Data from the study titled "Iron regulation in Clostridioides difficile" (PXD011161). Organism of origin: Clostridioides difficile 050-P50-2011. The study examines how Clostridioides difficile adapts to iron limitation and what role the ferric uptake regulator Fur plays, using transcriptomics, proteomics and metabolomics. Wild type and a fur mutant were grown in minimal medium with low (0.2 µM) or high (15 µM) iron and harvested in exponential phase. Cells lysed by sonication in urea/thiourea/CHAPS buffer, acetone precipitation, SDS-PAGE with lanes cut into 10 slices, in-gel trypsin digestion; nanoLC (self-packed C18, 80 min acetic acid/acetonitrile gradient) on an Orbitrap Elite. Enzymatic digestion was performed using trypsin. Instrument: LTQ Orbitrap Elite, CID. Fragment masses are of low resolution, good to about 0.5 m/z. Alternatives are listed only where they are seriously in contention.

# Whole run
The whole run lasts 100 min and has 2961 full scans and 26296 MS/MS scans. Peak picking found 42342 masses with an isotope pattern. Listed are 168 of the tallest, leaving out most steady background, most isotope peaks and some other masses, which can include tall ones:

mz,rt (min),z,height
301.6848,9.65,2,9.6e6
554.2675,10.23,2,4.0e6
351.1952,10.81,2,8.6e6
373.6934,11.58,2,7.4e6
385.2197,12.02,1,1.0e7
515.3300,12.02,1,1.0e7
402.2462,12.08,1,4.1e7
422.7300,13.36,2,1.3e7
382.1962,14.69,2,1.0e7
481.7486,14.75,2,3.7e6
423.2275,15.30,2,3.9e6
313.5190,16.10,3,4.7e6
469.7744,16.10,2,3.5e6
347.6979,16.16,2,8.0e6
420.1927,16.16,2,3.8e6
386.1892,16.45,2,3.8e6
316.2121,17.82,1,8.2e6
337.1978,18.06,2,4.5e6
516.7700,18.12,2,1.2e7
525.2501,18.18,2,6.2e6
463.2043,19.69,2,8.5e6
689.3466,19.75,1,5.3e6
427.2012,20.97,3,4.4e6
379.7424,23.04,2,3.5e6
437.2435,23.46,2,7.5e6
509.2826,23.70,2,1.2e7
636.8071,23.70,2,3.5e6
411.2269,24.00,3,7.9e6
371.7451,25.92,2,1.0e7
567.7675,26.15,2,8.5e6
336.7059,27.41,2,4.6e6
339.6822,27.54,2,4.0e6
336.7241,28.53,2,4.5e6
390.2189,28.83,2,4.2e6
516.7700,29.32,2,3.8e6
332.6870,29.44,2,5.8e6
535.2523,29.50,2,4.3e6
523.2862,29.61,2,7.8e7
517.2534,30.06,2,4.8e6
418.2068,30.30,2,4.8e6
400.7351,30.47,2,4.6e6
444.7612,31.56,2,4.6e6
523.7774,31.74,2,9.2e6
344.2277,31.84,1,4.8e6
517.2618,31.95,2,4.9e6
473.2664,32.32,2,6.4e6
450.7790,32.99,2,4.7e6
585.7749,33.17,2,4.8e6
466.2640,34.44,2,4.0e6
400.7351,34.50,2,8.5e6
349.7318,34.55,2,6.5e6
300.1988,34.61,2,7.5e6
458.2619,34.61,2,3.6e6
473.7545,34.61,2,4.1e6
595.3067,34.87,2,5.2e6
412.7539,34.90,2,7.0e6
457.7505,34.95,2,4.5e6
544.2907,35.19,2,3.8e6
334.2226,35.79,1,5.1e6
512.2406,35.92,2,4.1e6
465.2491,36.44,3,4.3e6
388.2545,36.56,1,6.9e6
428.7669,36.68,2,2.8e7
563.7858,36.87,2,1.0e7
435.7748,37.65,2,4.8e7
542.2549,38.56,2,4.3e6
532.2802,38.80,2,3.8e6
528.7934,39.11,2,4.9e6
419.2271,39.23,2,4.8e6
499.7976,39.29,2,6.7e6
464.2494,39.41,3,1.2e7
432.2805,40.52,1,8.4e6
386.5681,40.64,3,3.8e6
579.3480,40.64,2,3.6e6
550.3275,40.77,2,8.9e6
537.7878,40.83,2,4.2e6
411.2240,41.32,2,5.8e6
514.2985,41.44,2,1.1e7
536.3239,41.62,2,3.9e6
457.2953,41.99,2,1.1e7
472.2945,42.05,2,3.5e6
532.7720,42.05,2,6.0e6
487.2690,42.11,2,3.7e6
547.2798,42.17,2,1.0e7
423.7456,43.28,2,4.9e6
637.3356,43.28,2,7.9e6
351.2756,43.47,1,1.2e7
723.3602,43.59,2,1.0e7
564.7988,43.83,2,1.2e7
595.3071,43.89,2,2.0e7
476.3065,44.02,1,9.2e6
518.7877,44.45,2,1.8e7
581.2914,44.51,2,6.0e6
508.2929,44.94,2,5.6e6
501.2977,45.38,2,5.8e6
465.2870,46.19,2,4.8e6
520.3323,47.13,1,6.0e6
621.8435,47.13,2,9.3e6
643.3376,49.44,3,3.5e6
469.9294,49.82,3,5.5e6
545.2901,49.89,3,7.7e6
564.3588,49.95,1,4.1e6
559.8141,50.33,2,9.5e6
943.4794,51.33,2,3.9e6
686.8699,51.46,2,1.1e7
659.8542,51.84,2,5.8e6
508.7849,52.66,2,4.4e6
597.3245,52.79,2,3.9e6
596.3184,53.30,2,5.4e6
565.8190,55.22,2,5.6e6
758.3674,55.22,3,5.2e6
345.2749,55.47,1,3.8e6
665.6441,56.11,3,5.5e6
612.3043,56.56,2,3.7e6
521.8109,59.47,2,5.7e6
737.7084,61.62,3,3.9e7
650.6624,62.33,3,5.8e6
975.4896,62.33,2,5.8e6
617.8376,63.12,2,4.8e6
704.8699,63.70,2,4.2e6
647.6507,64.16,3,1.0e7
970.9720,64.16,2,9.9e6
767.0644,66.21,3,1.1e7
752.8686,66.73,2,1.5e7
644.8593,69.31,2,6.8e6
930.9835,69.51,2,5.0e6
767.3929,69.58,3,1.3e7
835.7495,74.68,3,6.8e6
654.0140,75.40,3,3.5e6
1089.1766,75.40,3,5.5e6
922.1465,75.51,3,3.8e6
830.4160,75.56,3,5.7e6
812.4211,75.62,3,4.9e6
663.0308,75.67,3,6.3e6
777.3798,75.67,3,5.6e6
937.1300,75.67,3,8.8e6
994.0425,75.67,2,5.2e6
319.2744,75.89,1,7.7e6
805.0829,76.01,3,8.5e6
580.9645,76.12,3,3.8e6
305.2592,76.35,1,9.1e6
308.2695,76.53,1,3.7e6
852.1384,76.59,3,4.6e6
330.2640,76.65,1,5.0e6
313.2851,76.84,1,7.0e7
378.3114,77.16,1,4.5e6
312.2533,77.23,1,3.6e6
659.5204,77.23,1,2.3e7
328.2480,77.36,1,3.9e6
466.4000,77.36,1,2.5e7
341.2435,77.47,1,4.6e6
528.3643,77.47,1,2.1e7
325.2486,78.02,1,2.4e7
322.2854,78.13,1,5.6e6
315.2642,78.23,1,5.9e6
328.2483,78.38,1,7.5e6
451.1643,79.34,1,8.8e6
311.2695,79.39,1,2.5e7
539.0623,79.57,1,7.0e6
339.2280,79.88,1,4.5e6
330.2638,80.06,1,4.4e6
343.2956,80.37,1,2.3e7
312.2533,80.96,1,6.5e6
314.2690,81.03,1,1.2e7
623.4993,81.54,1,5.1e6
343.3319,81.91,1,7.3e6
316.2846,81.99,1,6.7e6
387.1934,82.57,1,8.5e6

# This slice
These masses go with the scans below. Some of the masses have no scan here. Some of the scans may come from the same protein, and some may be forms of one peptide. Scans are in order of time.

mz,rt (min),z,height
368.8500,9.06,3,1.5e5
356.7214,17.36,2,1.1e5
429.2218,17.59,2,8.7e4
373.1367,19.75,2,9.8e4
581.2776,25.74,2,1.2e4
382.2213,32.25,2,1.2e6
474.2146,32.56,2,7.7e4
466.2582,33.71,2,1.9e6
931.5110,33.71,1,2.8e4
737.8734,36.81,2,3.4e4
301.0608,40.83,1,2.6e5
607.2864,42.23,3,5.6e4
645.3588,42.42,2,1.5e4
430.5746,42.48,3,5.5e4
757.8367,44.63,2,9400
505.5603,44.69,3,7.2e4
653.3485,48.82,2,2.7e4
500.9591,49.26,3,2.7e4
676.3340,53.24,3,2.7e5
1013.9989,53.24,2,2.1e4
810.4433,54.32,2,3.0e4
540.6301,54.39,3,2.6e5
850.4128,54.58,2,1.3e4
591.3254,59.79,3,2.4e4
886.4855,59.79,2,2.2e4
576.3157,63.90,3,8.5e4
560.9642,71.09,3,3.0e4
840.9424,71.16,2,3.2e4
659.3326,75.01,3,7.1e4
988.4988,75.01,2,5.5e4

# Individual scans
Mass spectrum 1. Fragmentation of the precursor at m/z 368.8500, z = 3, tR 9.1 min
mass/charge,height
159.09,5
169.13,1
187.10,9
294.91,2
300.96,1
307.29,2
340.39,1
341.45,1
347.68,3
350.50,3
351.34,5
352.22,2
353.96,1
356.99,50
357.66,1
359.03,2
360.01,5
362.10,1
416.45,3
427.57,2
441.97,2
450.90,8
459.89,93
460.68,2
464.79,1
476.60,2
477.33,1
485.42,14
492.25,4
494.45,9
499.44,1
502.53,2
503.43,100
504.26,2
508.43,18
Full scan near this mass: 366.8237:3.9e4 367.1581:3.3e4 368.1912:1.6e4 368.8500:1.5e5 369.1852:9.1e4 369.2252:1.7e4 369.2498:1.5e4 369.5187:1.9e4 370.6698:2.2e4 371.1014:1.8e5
Identified fragments: 492.25 y4; 416.45 y7^2 +TTH; 459.89 y8^2 +S; 503.43 y9^2 +S; 187.10 b2 +VS; 494.45 y9-H2O^2; 159.09 a2
Putative peptide: VSSTTHPM[Oxidation]TK
Confidence: 95%
Also possible: none found

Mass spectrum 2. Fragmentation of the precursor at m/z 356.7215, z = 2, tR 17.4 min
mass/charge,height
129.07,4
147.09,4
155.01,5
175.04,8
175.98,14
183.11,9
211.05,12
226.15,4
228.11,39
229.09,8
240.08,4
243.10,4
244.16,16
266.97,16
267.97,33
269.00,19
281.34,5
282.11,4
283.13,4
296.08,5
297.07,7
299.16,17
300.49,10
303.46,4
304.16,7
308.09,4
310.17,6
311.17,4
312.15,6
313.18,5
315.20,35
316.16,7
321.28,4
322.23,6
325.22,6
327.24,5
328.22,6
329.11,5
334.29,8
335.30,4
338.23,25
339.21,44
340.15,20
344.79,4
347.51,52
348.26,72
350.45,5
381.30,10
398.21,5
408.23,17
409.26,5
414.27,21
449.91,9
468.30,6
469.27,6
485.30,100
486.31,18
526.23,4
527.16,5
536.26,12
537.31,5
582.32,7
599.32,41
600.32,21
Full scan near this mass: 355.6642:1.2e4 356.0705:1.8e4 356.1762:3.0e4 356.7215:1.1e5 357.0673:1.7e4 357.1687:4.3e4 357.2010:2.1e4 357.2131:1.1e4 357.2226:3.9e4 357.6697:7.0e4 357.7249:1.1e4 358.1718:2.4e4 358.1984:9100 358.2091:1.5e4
Identified fragments: 147.09 y1 +K; 244.16 y2 +P; 315.20 y3 +A; 414.27 y4 +V; 485.30 y5 +A; 599.32 y6 +N; 228.11 b2 +IN; 299.16 b3 +A; 398.21 b4 +V; 129.07 y1-H2O; 226.15 y2-H2O; 468.30 y5-NH3; 582.32 y6-NH3; 211.05 b2-NH3; 381.30 b4-NH3; 347.51 precursor-H2O^2; 486.31 y5 isotope; 600.32 y6 isotope
Putative peptide: INAVAPK
Confidence: 99%
Also possible: none found

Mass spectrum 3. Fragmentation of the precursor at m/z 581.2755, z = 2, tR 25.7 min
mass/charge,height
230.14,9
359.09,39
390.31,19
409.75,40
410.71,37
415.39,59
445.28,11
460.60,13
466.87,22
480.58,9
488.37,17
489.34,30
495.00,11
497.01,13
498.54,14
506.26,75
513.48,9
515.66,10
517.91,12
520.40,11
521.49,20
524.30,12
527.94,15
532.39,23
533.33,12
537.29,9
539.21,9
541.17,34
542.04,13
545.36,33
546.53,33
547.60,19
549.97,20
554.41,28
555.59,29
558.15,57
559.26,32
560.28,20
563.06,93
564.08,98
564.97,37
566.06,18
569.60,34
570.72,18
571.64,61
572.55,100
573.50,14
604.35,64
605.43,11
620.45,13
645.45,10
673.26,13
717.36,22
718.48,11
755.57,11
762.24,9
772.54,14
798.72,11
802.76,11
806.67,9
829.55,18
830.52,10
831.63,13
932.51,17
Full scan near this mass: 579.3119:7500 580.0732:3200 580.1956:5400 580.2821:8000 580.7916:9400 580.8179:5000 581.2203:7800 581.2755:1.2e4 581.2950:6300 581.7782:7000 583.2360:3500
Identified fragments: 390.31 y3 +NTR; 489.34 y4 +V; 604.35 y5 +D; 717.36 y6 +I; 359.09 y6^2; 831.63 y7 +N; 445.28 b4; 558.15 b5 +I; 673.26 b6 +D; 772.54 b7 +V; 572.55 precursor-H2O^2; 605.43 y5 isotope; 718.48 y6 isotope
Putative peptide: SNENIDVNTR
Confidence: 95%
Also possible: none found

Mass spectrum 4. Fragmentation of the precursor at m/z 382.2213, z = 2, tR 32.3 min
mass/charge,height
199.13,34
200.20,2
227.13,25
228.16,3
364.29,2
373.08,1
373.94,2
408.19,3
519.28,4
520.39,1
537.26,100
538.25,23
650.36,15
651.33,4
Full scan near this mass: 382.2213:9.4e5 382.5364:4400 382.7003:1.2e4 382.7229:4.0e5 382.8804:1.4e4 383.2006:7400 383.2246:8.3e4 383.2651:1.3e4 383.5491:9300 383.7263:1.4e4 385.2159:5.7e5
Identified fragments: 537.26 y5; 650.36 y6 +I; 227.13 b2 +LI; 519.28 y5-H2O; 199.13 a2; 520.39 y5-H2O isotope; 538.25 y5 isotope; 651.33 y6 isotope
Putative peptide: LIGEFGK
Confidence: 70%
Also possible: another sequence or form (30%)

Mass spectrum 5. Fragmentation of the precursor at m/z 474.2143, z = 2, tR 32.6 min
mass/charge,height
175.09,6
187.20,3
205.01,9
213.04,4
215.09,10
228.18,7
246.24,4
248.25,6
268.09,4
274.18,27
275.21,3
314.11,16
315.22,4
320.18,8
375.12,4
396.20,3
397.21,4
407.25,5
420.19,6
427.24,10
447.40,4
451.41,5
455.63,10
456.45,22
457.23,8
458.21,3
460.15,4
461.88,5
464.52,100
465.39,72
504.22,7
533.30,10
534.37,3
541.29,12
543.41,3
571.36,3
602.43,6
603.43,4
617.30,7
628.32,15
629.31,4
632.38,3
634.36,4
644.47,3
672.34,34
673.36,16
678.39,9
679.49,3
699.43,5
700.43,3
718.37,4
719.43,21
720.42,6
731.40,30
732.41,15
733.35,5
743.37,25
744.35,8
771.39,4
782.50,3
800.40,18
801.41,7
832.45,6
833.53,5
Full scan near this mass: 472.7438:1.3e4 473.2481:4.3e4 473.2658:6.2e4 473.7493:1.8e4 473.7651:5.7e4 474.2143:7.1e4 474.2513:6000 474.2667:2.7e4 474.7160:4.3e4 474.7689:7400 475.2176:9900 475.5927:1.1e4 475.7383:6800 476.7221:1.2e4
Identified fragments: 213.04 y2 +GH; 314.11 y3 +T; 427.24 y4 +L; 541.29 y5 +N; 628.32 y6 +S; 743.37 y7 +D; 800.40 y8 +G; 205.01 b2 +FG; 320.18 b3 +D; 407.25 b4 +S; 634.36 b6 +NL; 187.20 b2-H2O; 504.22 b5-NH3; 617.30 b6-NH3; 718.37 b7-NH3; 629.31 y6 isotope; 744.35 y7 isotope; 801.41 y8 isotope
Putative peptide: FGDSNLTGH
Confidence: 99%
Also possible: none found

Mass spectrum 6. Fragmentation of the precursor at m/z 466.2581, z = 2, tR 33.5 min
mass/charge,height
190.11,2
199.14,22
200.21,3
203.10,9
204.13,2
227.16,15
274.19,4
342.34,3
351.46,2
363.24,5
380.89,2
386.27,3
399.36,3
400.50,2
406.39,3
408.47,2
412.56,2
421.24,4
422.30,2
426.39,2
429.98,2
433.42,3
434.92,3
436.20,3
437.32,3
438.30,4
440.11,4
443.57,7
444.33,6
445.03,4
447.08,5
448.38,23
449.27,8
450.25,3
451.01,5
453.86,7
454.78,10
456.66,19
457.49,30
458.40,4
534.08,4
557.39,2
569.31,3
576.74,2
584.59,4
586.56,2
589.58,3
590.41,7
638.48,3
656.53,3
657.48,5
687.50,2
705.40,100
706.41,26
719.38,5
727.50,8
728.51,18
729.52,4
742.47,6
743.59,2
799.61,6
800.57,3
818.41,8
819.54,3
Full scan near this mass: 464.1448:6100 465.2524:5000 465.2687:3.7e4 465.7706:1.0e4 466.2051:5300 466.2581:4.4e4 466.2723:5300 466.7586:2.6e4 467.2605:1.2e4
Identified fragments: 363.24 y3 +SEK; 590.41 y5 +NL; 705.40 y6 +D; 818.41 y7 +I; 227.16 b2 +LI; 342.34 b3 +D; 569.31 b5 +NL; 656.53 b6 +S; 438.30 b4-H2O; 638.48 b6-H2O; 199.14 a2; 457.49 precursor-H2O^2; 706.41 y6 isotope; 819.54 y7 isotope
Putative peptide: LIDNLSEK
Confidence: 99%
Also possible: none found

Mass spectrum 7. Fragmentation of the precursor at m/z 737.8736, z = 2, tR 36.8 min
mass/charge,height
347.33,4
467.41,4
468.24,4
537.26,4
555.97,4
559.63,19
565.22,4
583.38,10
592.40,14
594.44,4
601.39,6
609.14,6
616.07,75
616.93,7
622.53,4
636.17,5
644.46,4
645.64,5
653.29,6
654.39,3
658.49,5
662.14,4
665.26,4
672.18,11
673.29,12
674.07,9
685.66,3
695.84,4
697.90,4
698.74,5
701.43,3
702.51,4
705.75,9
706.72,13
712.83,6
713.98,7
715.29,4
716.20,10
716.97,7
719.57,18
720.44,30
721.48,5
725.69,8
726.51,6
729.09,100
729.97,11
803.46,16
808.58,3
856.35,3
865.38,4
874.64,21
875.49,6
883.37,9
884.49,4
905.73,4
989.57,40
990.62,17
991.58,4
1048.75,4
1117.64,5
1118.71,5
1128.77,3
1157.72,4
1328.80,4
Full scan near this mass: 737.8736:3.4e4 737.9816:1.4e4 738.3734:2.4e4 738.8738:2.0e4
Identified fragments: 347.33 y3 +AEK; 716.20 y6 +QQI; 803.46 y7 +S; 874.64 y8 +A; 989.57 y9 +D; 1117.64 y10 +K; 559.63 y10^2; 616.07 y11^2 +I; 673.29 y12^2 +D; 601.39 b5; 672.18 b6 +A; 1128.77 b10; 583.38 b5-H2O; 729.09 precursor-H2O^2; 875.49 y8 isotope; 990.62 y9 isotope
Putative peptide: EDIKDASQQIAEK
Confidence: 99%
Also possible: none found

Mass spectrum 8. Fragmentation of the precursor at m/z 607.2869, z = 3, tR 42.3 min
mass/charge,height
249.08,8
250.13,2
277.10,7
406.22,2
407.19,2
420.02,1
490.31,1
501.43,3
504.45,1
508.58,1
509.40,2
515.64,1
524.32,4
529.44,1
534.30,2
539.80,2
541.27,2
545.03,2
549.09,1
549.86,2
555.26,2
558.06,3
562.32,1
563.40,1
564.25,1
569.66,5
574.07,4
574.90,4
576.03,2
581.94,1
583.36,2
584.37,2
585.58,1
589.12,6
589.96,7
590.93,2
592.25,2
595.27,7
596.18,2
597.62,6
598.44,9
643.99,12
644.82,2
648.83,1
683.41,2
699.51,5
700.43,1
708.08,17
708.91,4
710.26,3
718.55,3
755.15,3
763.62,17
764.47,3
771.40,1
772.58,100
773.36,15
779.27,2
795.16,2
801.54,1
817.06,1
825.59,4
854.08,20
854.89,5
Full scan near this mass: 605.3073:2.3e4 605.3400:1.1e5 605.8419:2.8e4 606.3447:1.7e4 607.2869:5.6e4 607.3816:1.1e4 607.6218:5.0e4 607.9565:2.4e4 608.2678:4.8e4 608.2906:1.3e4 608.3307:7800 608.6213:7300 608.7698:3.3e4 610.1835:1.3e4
Identified fragments: 524.32 y4; 710.26 y6 +GE; 501.43 y8^2 +YK; 558.06 y9^2 +I; 643.99 y11^2 +GD; 708.08 y12^2 +Q; 772.58 y13^2 +E; 854.08 y14^2 +Y; 277.10 b2 +LY; 534.30 b4 +EQ; 584.37 b10^2; 795.16 b13^2 +EYE; 763.62 y13-H2O^2; 249.08 a2
Putative peptide: LYEQGDIYKGEYEGR
Confidence: 99%
Also possible: none found

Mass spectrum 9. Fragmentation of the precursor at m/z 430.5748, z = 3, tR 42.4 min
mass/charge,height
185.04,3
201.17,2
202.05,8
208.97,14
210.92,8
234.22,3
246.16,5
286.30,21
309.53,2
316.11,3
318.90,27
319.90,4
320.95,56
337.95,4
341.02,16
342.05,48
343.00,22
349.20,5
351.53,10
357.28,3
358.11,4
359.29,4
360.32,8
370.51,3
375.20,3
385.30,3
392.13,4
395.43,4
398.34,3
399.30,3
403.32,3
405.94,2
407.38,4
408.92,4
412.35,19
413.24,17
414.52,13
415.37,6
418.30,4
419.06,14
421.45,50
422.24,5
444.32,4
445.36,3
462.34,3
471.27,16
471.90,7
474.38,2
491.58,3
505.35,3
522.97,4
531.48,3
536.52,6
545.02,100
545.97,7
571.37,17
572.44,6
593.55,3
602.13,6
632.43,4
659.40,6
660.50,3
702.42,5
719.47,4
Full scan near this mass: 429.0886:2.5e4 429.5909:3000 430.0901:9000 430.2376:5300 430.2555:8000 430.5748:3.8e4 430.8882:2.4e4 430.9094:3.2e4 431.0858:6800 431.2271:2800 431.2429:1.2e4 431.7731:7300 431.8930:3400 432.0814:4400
Identified fragments: 246.16 y2 +VK; 375.20 y3 +E; 474.38 y4 +V; 571.37 y5 +P; 286.30 y5^2; 414.52 y7^2 +KE; 471.27 y8^2 +L; 545.02 y9^2 +F; 202.05 b2 +SN; 349.20 b3 +F; 719.47 b6 +LKE; 360.32 b6^2; 320.95 a3; 351.53 b6-H2O^2 or b6-NH3^2
Putative peptide: SNFLKEPVEVK
Confidence: 99%
Also possible: none found

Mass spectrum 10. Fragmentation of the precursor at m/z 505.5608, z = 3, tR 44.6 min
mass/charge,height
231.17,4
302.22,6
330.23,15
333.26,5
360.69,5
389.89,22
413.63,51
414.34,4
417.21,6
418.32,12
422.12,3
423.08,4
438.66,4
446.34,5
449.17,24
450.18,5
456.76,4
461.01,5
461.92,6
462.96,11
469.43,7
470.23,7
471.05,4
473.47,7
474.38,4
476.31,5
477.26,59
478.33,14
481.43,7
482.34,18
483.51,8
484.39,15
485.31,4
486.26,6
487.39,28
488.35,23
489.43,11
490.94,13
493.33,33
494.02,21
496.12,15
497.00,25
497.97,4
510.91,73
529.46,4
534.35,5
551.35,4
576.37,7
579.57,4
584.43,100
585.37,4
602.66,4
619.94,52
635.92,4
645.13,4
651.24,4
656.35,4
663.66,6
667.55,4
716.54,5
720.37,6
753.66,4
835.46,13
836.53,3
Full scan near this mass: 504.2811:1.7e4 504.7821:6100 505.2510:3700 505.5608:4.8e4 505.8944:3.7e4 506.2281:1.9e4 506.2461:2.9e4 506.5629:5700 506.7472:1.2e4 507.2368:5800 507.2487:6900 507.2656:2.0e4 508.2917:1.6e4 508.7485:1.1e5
Identified fragments: 576.37 y4; 720.37 y6 +GS; 360.69 y6^2; 835.46 y7 +D; 418.32 y7^2; 482.34 y8^2 +Q; 510.91 y9^2 +G; 584.43 y10^2 +F; 619.94 y11^2 +A; 413.63 y11^3; 462.96 y12^3 +F; 330.23 b3-H2O; 477.26 b4-H2O; 478.33 b4-H2O isotope; 836.53 y7 isotope
Putative peptide: EFAFGQDGSYTHR
Confidence: 99%
Also possible: none found

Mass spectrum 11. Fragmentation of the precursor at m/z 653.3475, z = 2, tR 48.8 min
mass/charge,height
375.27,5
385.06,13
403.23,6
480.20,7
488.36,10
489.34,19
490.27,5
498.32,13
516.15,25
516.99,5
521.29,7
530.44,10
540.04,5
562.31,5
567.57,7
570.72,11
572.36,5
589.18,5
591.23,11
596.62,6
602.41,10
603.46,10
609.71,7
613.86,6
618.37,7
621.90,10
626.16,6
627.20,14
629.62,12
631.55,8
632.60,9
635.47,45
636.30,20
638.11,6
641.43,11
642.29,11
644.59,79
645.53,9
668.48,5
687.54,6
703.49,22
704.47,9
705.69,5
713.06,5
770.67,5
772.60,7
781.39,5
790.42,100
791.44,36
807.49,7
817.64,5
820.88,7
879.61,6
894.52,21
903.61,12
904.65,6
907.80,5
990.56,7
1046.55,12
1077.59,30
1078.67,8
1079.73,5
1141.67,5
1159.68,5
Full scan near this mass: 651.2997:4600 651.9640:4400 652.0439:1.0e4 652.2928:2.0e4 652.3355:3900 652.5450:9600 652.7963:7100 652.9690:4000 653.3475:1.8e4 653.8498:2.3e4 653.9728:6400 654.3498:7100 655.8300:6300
Identified fragments: 489.34 y4; 602.41 y5 +L; 703.49 y6 +T; 790.42 y7 +S; 903.61 y8 +I; 990.56 y9 +S; 1077.59 y10 +S; 403.23 b4; 1046.55 b10; 1159.68 b11 +I; 530.44 y10-H2O^2; 498.32 b5-H2O; 1141.67 b11-H2O; 488.36 a5; 644.59 precursor-H2O^2; 490.27 y4 isotope; 791.44 y7 isotope; 904.65 y8 isotope; 1078.67 y10 isotope
Putative peptide: IDSSISTLNDIK
Confidence: 99%
Also possible: none found

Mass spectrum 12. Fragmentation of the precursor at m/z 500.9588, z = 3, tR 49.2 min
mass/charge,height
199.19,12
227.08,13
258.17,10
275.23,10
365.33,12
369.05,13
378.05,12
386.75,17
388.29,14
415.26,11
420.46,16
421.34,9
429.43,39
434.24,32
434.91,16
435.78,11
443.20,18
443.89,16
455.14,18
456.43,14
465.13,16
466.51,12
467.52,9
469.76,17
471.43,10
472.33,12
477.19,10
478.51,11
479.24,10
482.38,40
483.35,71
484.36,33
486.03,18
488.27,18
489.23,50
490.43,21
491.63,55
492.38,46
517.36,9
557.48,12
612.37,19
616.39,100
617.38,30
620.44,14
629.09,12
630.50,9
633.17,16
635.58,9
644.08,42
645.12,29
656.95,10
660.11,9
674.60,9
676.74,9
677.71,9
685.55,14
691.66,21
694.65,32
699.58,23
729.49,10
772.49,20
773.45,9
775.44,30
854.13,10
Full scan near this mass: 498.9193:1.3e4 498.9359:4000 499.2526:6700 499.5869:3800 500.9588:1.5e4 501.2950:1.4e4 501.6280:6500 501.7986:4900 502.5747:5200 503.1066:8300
Identified fragments: 275.23 y2 +QK; 388.29 y3 +L; 616.39 y5 +ID; 729.49 y6 +L; 365.33 y6^2; 644.08 y11^2; 694.65 y12^2 +T; 772.49 b7; 386.75 b7^2; 443.20 b8^2 +L; 557.48 b10^2 +ID; 434.24 b8-H2O^2; 617.38 y5 isotope; 773.45 b7 isotope
Putative peptide: LTKVENSLIDLQK
Confidence: 99%
Also possible: none found

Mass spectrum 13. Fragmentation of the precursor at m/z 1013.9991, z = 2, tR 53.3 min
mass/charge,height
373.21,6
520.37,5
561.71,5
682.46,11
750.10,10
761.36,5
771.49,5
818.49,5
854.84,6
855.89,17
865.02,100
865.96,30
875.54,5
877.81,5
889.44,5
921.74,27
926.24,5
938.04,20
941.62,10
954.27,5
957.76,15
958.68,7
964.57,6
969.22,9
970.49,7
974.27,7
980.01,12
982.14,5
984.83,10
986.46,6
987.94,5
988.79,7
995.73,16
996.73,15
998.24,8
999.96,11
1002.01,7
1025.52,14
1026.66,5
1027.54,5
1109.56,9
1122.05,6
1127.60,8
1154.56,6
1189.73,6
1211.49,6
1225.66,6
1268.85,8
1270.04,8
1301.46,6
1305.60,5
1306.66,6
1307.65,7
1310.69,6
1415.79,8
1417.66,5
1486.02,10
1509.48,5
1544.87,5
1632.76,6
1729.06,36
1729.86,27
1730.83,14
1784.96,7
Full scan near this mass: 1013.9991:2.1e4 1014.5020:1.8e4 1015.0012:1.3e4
Identified fragments: 682.46 y5; 1025.52 y9; 1154.56 y10 +E; 1211.49 y11 +G; 1268.85 y12 +G; 1415.79 y13 +F; 1544.87 y14 +E; 1729.06 y16 +PS; 865.02 y16^2; 921.74 y17^2 +L; 1026.66 y9 isotope; 1270.04 y12 isotope; 1729.86 y16 isotope
Putative peptide: NALPSEFGGEGSQAYFKPK
Confidence: 99%
Also possible: none found

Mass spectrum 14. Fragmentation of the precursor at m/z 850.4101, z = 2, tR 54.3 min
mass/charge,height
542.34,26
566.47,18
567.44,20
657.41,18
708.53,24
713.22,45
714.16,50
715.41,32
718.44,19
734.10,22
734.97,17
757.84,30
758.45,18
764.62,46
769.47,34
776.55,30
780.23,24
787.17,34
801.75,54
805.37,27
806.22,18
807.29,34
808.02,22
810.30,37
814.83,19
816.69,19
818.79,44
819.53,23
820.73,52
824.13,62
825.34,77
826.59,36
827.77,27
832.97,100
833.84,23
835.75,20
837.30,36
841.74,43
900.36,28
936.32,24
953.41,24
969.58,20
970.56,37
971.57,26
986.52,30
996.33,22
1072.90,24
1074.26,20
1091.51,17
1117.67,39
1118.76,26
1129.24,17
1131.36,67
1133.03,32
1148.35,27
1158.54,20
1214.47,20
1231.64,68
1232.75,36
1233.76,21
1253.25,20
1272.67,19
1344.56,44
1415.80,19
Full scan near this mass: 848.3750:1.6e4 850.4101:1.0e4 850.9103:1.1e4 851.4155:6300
Identified fragments: 542.34 y4; 657.41 y5 +D; 714.16 y6 +G; 970.56 y8 +QQ; 1117.67 y9 +F; 1231.64 y10 +N; 1344.56 y11 +L; 1415.80 y12 +A; 708.53 y12^2; 757.84 y13^2 +V; 986.52 b9; 1158.54 b11 +GD; 953.41 y8-NH3; 1214.47 y10-NH3; 566.47 b6-NH3; 969.58 b9-NH3; 841.74 precursor-H2O^2; 971.57 y8 isotope; 1118.76 y9 isotope; 1232.75 y10 isotope
Putative peptide: ANVALNFQQGDFTM[Oxidation]K
Confidence: 99%
Also possible: none found

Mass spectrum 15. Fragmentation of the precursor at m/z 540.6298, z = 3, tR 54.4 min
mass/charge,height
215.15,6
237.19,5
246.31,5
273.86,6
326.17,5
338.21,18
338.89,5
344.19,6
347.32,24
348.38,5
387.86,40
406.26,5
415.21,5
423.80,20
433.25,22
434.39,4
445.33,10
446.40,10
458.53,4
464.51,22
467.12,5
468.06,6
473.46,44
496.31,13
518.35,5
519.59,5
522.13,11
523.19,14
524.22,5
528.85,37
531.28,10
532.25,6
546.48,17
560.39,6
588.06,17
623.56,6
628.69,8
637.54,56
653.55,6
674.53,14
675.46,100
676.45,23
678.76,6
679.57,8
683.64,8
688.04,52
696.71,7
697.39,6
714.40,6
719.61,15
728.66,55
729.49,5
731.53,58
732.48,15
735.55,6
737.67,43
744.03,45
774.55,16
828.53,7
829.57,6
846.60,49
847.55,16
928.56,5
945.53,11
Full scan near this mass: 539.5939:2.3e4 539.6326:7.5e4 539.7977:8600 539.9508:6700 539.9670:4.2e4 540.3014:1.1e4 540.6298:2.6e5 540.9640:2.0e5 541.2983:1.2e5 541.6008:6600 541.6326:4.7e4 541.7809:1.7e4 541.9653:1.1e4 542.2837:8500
Identified fragments: 246.31 y2 +VK; 347.32 y3 +T; 446.40 y4 +V; 560.39 y5 +N; 674.53 y6 +N; 731.53 y7 +G; 846.60 y8 +D; 423.80 y8^2; 945.53 y9 +V; 473.46 y9^2; 237.19 b2 +HV; 433.25 b4 +PV; 546.48 b5 +I; 273.86 b5^2; 675.46 b6 +E; 774.55 b7 +V; 387.86 b7^2; 445.33 b8^2 +D; 588.06 b11^2 +GNN; 637.54 b12^2 +V; 688.04 b13^2 +T; 737.67 b14^2 +V; 828.53 y8-H2O; 464.51 y9-H2O^2; 728.66 b14-H2O^2; 434.39 b4 isotope; 676.45 b6 isotope; 732.48 y7 isotope; 847.55 y8 isotope
Putative peptide: HVPVIEVDGNNVTVK
Confidence: 99%
Also possible: none found

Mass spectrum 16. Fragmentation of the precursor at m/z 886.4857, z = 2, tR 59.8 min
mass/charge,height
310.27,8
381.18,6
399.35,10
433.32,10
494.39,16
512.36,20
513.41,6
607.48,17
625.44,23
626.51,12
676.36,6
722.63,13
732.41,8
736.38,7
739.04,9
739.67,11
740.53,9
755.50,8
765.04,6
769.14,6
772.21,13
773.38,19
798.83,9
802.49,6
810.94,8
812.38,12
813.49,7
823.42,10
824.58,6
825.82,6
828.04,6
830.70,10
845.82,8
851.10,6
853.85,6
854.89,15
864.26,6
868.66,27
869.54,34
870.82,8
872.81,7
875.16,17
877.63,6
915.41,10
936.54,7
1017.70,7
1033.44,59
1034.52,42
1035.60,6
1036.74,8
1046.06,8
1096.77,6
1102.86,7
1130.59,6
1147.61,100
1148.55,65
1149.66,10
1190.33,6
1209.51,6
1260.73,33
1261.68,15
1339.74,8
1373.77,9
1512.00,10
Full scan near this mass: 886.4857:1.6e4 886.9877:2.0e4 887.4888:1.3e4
Identified fragments: 433.32 y4; 676.36 y6 +NE; 823.42 y7 +M[Oxidation]; 936.54 y8 +I; 1033.44 y9 +P; 1147.61 y10 +N; 1260.73 y11 +I; 1373.77 y12 +L; 773.38 y14^2 +AT; 399.35 b4; 512.36 b5 +L; 625.44 b6 +I; 739.67 b7 +N; 1096.77 b10 +PIM[Oxidation]; 1339.74 b12 +NE; 1512.00 b14 +TA; 1130.59 y10-NH3; 381.18 b4-H2O; 494.39 b5-H2O; 607.48 b6-H2O; 722.63 b7-NH3; 877.63 precursor-H2O^2; 513.41 b5 isotope; 626.51 b6 isotope; 824.58 y7 isotope; 1034.52 y9 isotope; 1148.55 y10 isotope; 1261.68 y11 isotope
Putative peptide: IIATLINPIM[Oxidation]NETANK
Confidence: 99%
Also possible: none found

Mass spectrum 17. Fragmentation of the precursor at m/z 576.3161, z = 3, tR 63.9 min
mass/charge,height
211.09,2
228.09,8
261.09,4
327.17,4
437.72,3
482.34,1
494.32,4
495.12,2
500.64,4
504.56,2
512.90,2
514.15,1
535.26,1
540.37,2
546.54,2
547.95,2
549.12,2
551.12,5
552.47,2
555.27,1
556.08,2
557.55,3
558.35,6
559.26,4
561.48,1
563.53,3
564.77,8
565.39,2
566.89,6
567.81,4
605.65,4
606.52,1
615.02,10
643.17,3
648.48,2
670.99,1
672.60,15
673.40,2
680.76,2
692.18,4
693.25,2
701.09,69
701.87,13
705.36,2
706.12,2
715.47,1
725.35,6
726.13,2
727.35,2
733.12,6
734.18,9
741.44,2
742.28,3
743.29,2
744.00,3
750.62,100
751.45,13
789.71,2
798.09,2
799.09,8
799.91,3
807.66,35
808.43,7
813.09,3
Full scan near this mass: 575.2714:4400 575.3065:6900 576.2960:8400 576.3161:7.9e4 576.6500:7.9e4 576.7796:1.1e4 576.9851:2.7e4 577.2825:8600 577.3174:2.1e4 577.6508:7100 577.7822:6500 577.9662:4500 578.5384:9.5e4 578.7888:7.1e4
Identified fragments: 261.09 y2 +NK; 437.72 y7^2; 494.32 y8^2 +I; 615.02 y10^2 +QL; 672.60 y11^2 +D; 701.09 y12^2 +G; 750.62 y13^2 +V; 807.66 y14^2 +N; 228.09 b2 +IN; 327.17 b3 +V; 734.18 b13^2
Putative peptide: INVGDQLIEQLKDNK
Confidence: 99%
Also possible: none found

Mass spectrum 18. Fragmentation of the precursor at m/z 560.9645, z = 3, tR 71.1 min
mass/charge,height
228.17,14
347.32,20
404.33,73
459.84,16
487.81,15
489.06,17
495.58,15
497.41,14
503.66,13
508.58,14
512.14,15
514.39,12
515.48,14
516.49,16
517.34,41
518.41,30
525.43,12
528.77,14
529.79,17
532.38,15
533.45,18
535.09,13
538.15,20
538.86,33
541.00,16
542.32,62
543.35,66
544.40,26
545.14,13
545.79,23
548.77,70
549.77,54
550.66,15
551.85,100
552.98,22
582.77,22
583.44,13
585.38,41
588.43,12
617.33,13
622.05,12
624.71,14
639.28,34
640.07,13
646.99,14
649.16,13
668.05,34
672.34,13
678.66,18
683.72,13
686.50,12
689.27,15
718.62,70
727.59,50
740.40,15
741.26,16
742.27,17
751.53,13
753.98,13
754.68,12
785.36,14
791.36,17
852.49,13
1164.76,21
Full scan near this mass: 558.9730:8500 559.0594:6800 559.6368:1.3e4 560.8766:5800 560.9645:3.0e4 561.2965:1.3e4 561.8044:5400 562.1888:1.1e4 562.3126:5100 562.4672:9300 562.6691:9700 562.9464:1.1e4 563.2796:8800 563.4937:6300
Identified fragments: 347.32 y3 +ATR; 404.33 y4 +G; 517.34 y5 +I; 588.43 y6 +A; 751.53 y7 +Y; 852.49 y8 +T; 548.77 y10^2 +PF; 727.59 y13^2 +PIM[Oxidation]; 228.17 b2 +IN; 585.38 b5 +PIM[Oxidation]; 1164.76 b10; 639.28 b11^2 +I; 668.05 b12^2 +G; 753.98 b14^2 +AT; 718.62 y13-H2O^2
Putative peptide: INPIM[Oxidation]PFTYAIGATR
Confidence: 99%
Also possible: none found

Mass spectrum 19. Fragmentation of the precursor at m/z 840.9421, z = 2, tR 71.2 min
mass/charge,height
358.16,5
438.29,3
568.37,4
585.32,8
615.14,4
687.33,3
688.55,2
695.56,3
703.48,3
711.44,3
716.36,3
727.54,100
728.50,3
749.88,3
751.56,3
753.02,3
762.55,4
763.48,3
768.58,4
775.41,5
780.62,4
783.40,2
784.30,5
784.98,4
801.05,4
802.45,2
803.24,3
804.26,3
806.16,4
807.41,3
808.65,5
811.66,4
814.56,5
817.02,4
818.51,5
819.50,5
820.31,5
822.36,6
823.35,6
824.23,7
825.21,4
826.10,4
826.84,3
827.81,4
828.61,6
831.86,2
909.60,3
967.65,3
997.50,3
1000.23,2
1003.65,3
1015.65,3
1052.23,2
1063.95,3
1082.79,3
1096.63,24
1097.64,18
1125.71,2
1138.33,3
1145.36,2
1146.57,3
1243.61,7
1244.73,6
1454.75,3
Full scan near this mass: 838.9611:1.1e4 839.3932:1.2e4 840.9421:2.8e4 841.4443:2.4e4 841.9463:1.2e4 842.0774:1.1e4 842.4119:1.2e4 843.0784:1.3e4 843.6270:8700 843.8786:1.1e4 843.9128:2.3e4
The same neutral mass as scan 18, in a different charge state and at about the same time. Shared peaks include scan 18's b5, y7 and y13^2.
Identified fragments: 751.56 y7; 1096.63 y10 +PFT; 1243.61 y11 +M[Oxidation]; 727.54 y13^2 +PI; 438.29 b4; 585.32 b5 +M[Oxidation]; 568.37 b5-NH3; 1146.57 b10-H2O; 1097.64 y10 isotope; 1244.73 y11 isotope
Putative peptide: INPIM[Oxidation]PFTYAIGATR
Confidence: 90%
Also possible: none found

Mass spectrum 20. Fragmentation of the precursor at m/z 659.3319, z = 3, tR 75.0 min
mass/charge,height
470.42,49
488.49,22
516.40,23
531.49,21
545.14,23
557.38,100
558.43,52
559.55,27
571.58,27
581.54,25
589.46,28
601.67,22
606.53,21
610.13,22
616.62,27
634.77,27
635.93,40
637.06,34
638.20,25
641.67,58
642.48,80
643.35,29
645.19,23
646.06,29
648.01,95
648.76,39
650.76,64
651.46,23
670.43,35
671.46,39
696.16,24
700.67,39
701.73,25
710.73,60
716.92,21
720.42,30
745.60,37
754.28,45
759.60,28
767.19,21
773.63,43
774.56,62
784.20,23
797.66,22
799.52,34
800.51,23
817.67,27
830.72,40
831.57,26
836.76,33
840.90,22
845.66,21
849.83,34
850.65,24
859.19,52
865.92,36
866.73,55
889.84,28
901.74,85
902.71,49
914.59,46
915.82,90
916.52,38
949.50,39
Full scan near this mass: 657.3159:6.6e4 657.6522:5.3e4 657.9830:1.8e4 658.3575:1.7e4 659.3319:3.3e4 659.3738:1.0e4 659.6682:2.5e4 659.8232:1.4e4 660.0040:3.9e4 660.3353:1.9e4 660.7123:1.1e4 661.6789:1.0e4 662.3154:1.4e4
Identified fragments: 470.42 y4; 557.38 y5 +S; 670.43 y6 +L; 799.52 y7 +E; 914.59 y8 +D; 571.58 y10^2 +NL; 606.53 b5; 720.42 b6 +N; 949.50 b8 +DN; 589.46 b10^2 +LD; 710.73 b12^2 +EL; 754.28 b13^2 +S; 859.19 b15^2 +PL
Putative peptide: FLEDTNDNLDELSPLIK
Confidence: 90%
Also possible: none found

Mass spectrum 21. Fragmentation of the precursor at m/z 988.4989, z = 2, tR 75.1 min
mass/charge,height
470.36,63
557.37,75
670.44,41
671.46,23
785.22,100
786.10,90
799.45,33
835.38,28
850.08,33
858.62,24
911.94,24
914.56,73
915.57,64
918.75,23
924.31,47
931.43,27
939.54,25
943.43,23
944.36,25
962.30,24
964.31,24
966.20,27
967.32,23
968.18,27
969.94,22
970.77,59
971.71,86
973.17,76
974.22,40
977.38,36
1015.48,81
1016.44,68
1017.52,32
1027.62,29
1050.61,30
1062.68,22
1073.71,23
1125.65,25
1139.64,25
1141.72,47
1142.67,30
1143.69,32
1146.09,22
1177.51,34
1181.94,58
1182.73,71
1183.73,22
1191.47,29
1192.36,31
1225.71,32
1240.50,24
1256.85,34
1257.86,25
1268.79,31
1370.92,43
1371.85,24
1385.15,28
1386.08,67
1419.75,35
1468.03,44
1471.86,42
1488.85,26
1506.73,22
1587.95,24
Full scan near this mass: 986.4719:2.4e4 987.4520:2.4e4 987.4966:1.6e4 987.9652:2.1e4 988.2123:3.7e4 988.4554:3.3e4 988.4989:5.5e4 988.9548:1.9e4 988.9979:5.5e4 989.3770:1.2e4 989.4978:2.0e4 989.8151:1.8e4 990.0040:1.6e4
The same neutral mass as scan 20, at another charge and at about the same time. The peaks in common include scan 20's y4, y5, y6, y7 and y8.
Identified fragments: 470.36 y4; 557.37 y5 +S; 670.44 y6 +L; 799.45 y7 +E; 914.56 y8 +D; 1027.62 y9 +L; 1141.72 y10 +N; 1256.85 y11 +D; 1370.92 y12 +N; 1471.86 y13 +T; 858.62 y15^2 +ED; 835.38 b7; 1062.68 b9 +NL; 1177.51 b10 +D; 1419.75 b12 +EL; 1506.73 b13 +S; 931.43 b8-H2O; 1488.85 b13-H2O; 671.46 y6 isotope; 1142.67 y10 isotope; 1257.86 y11 isotope; 1371.85 y12 isotope
Putative peptide: FLEDTNDNLDELSPLIK
Confidence: 99%
Also possible: none found

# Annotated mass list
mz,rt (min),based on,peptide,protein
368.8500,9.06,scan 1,VSSTTHPM[Oxidation]TK,rbo
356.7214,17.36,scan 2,INAVAPK,YhgE/Pip domain-containing protein (A0A9P3YSC2)
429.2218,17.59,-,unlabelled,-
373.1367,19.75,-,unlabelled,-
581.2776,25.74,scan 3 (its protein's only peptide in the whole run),SNENIDVNTR,histidine kinase (Q182X0) (rests on one peptide)
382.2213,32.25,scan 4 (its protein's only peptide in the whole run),LIGEFGK (uncertain),"6-phospho-alpha-glucosidase (A0A9P4D8D6), if the peptide is right (rests on one peptide)"
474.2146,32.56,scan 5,FGDSNLTGH,YhgE/Pip domain-containing protein (A0A9P3YSC2)
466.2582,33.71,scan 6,LIDNLSEK,YhgE/Pip domain-containing protein (A0A9P3YSC2)
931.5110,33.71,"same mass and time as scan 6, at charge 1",LIDNLSEK,YhgE/Pip domain-containing protein (A0A9P3YSC2)
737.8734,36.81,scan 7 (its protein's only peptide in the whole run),EDIKDASQQIAEK,YtxH-like protein (A0AAX3GV06) (rests on one peptide)
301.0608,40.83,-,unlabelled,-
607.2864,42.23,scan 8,LYEQGDIYKGEYEGR,metG
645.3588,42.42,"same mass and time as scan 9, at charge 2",SNFLKEPVEVK,YhgE/Pip domain-containing protein (A0A9P3YSC2)
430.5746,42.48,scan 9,SNFLKEPVEVK,YhgE/Pip domain-containing protein (A0A9P3YSC2)
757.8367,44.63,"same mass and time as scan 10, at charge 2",EFAFGQDGSYTHR,metG
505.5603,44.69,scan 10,EFAFGQDGSYTHR,metG
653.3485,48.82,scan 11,IDSSISTLNDIK,YhgE/Pip domain-containing protein (A0A9P3YSC2)
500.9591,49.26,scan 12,LTKVENSLIDLQK,YhgE/Pip domain-containing protein (A0A9P3YSC2)
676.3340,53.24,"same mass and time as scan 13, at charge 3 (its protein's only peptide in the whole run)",NALPSEFGGEGSQAYFKPK,secG (rests on one peptide)
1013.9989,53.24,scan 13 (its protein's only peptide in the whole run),NALPSEFGGEGSQAYFKPK,secG (rests on one peptide)
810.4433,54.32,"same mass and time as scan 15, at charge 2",HVPVIEVDGNNVTVK,rbo
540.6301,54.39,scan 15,HVPVIEVDGNNVTVK,rbo
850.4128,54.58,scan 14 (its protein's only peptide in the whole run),ANVALNFQQGDFTM[Oxidation]K,xynD (rests on one peptide)
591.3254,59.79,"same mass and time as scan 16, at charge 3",IIATLINPIM[Oxidation]NETANK,metG
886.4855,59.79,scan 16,IIATLINPIM[Oxidation]NETANK,metG
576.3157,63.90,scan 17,INVGDQLIEQLKDNK,YhgE/Pip domain-containing protein (A0A9P3YSC2)
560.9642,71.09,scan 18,INPIM[Oxidation]PFTYAIGATR,YhgE/Pip domain-containing protein (A0A9P3YSC2)
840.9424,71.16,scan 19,INPIM[Oxidation]PFTYAIGATR,YhgE/Pip domain-containing protein (A0A9P3YSC2)
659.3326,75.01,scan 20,FLEDTNDNLDELSPLIK,YhgE/Pip domain-containing protein (A0A9P3YSC2)
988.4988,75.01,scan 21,FLEDTNDNLDELSPLIK,YhgE/Pip domain-containing protein (A0A9P3YSC2)

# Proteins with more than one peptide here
- Scans 1 and 15: 2 peptides of Desulfoferrodoxin (rbo, Q18A22). These scans cover residues 49-73 of its 128 residues.
- Scans 2, 5, 6, 9, 11, 12, 17, 18, 19, 20 and 21: 9 peptides of YhgE/Pip domain-containing protein (KRQ00_002799, A0A9P3YSC2). These scans cover residues 98-112, 168-174, 217-229, 279-295, 329-336, 377-388, 522-532, 673-687 and 734-742 of its 742 residues.
- Scans 8, 10 and 16: 3 peptides of Methionine--tRNA ligase (metG, Q181D9). These scans cover residues 112-126, 328-340 and 455-470 of its 645 residues.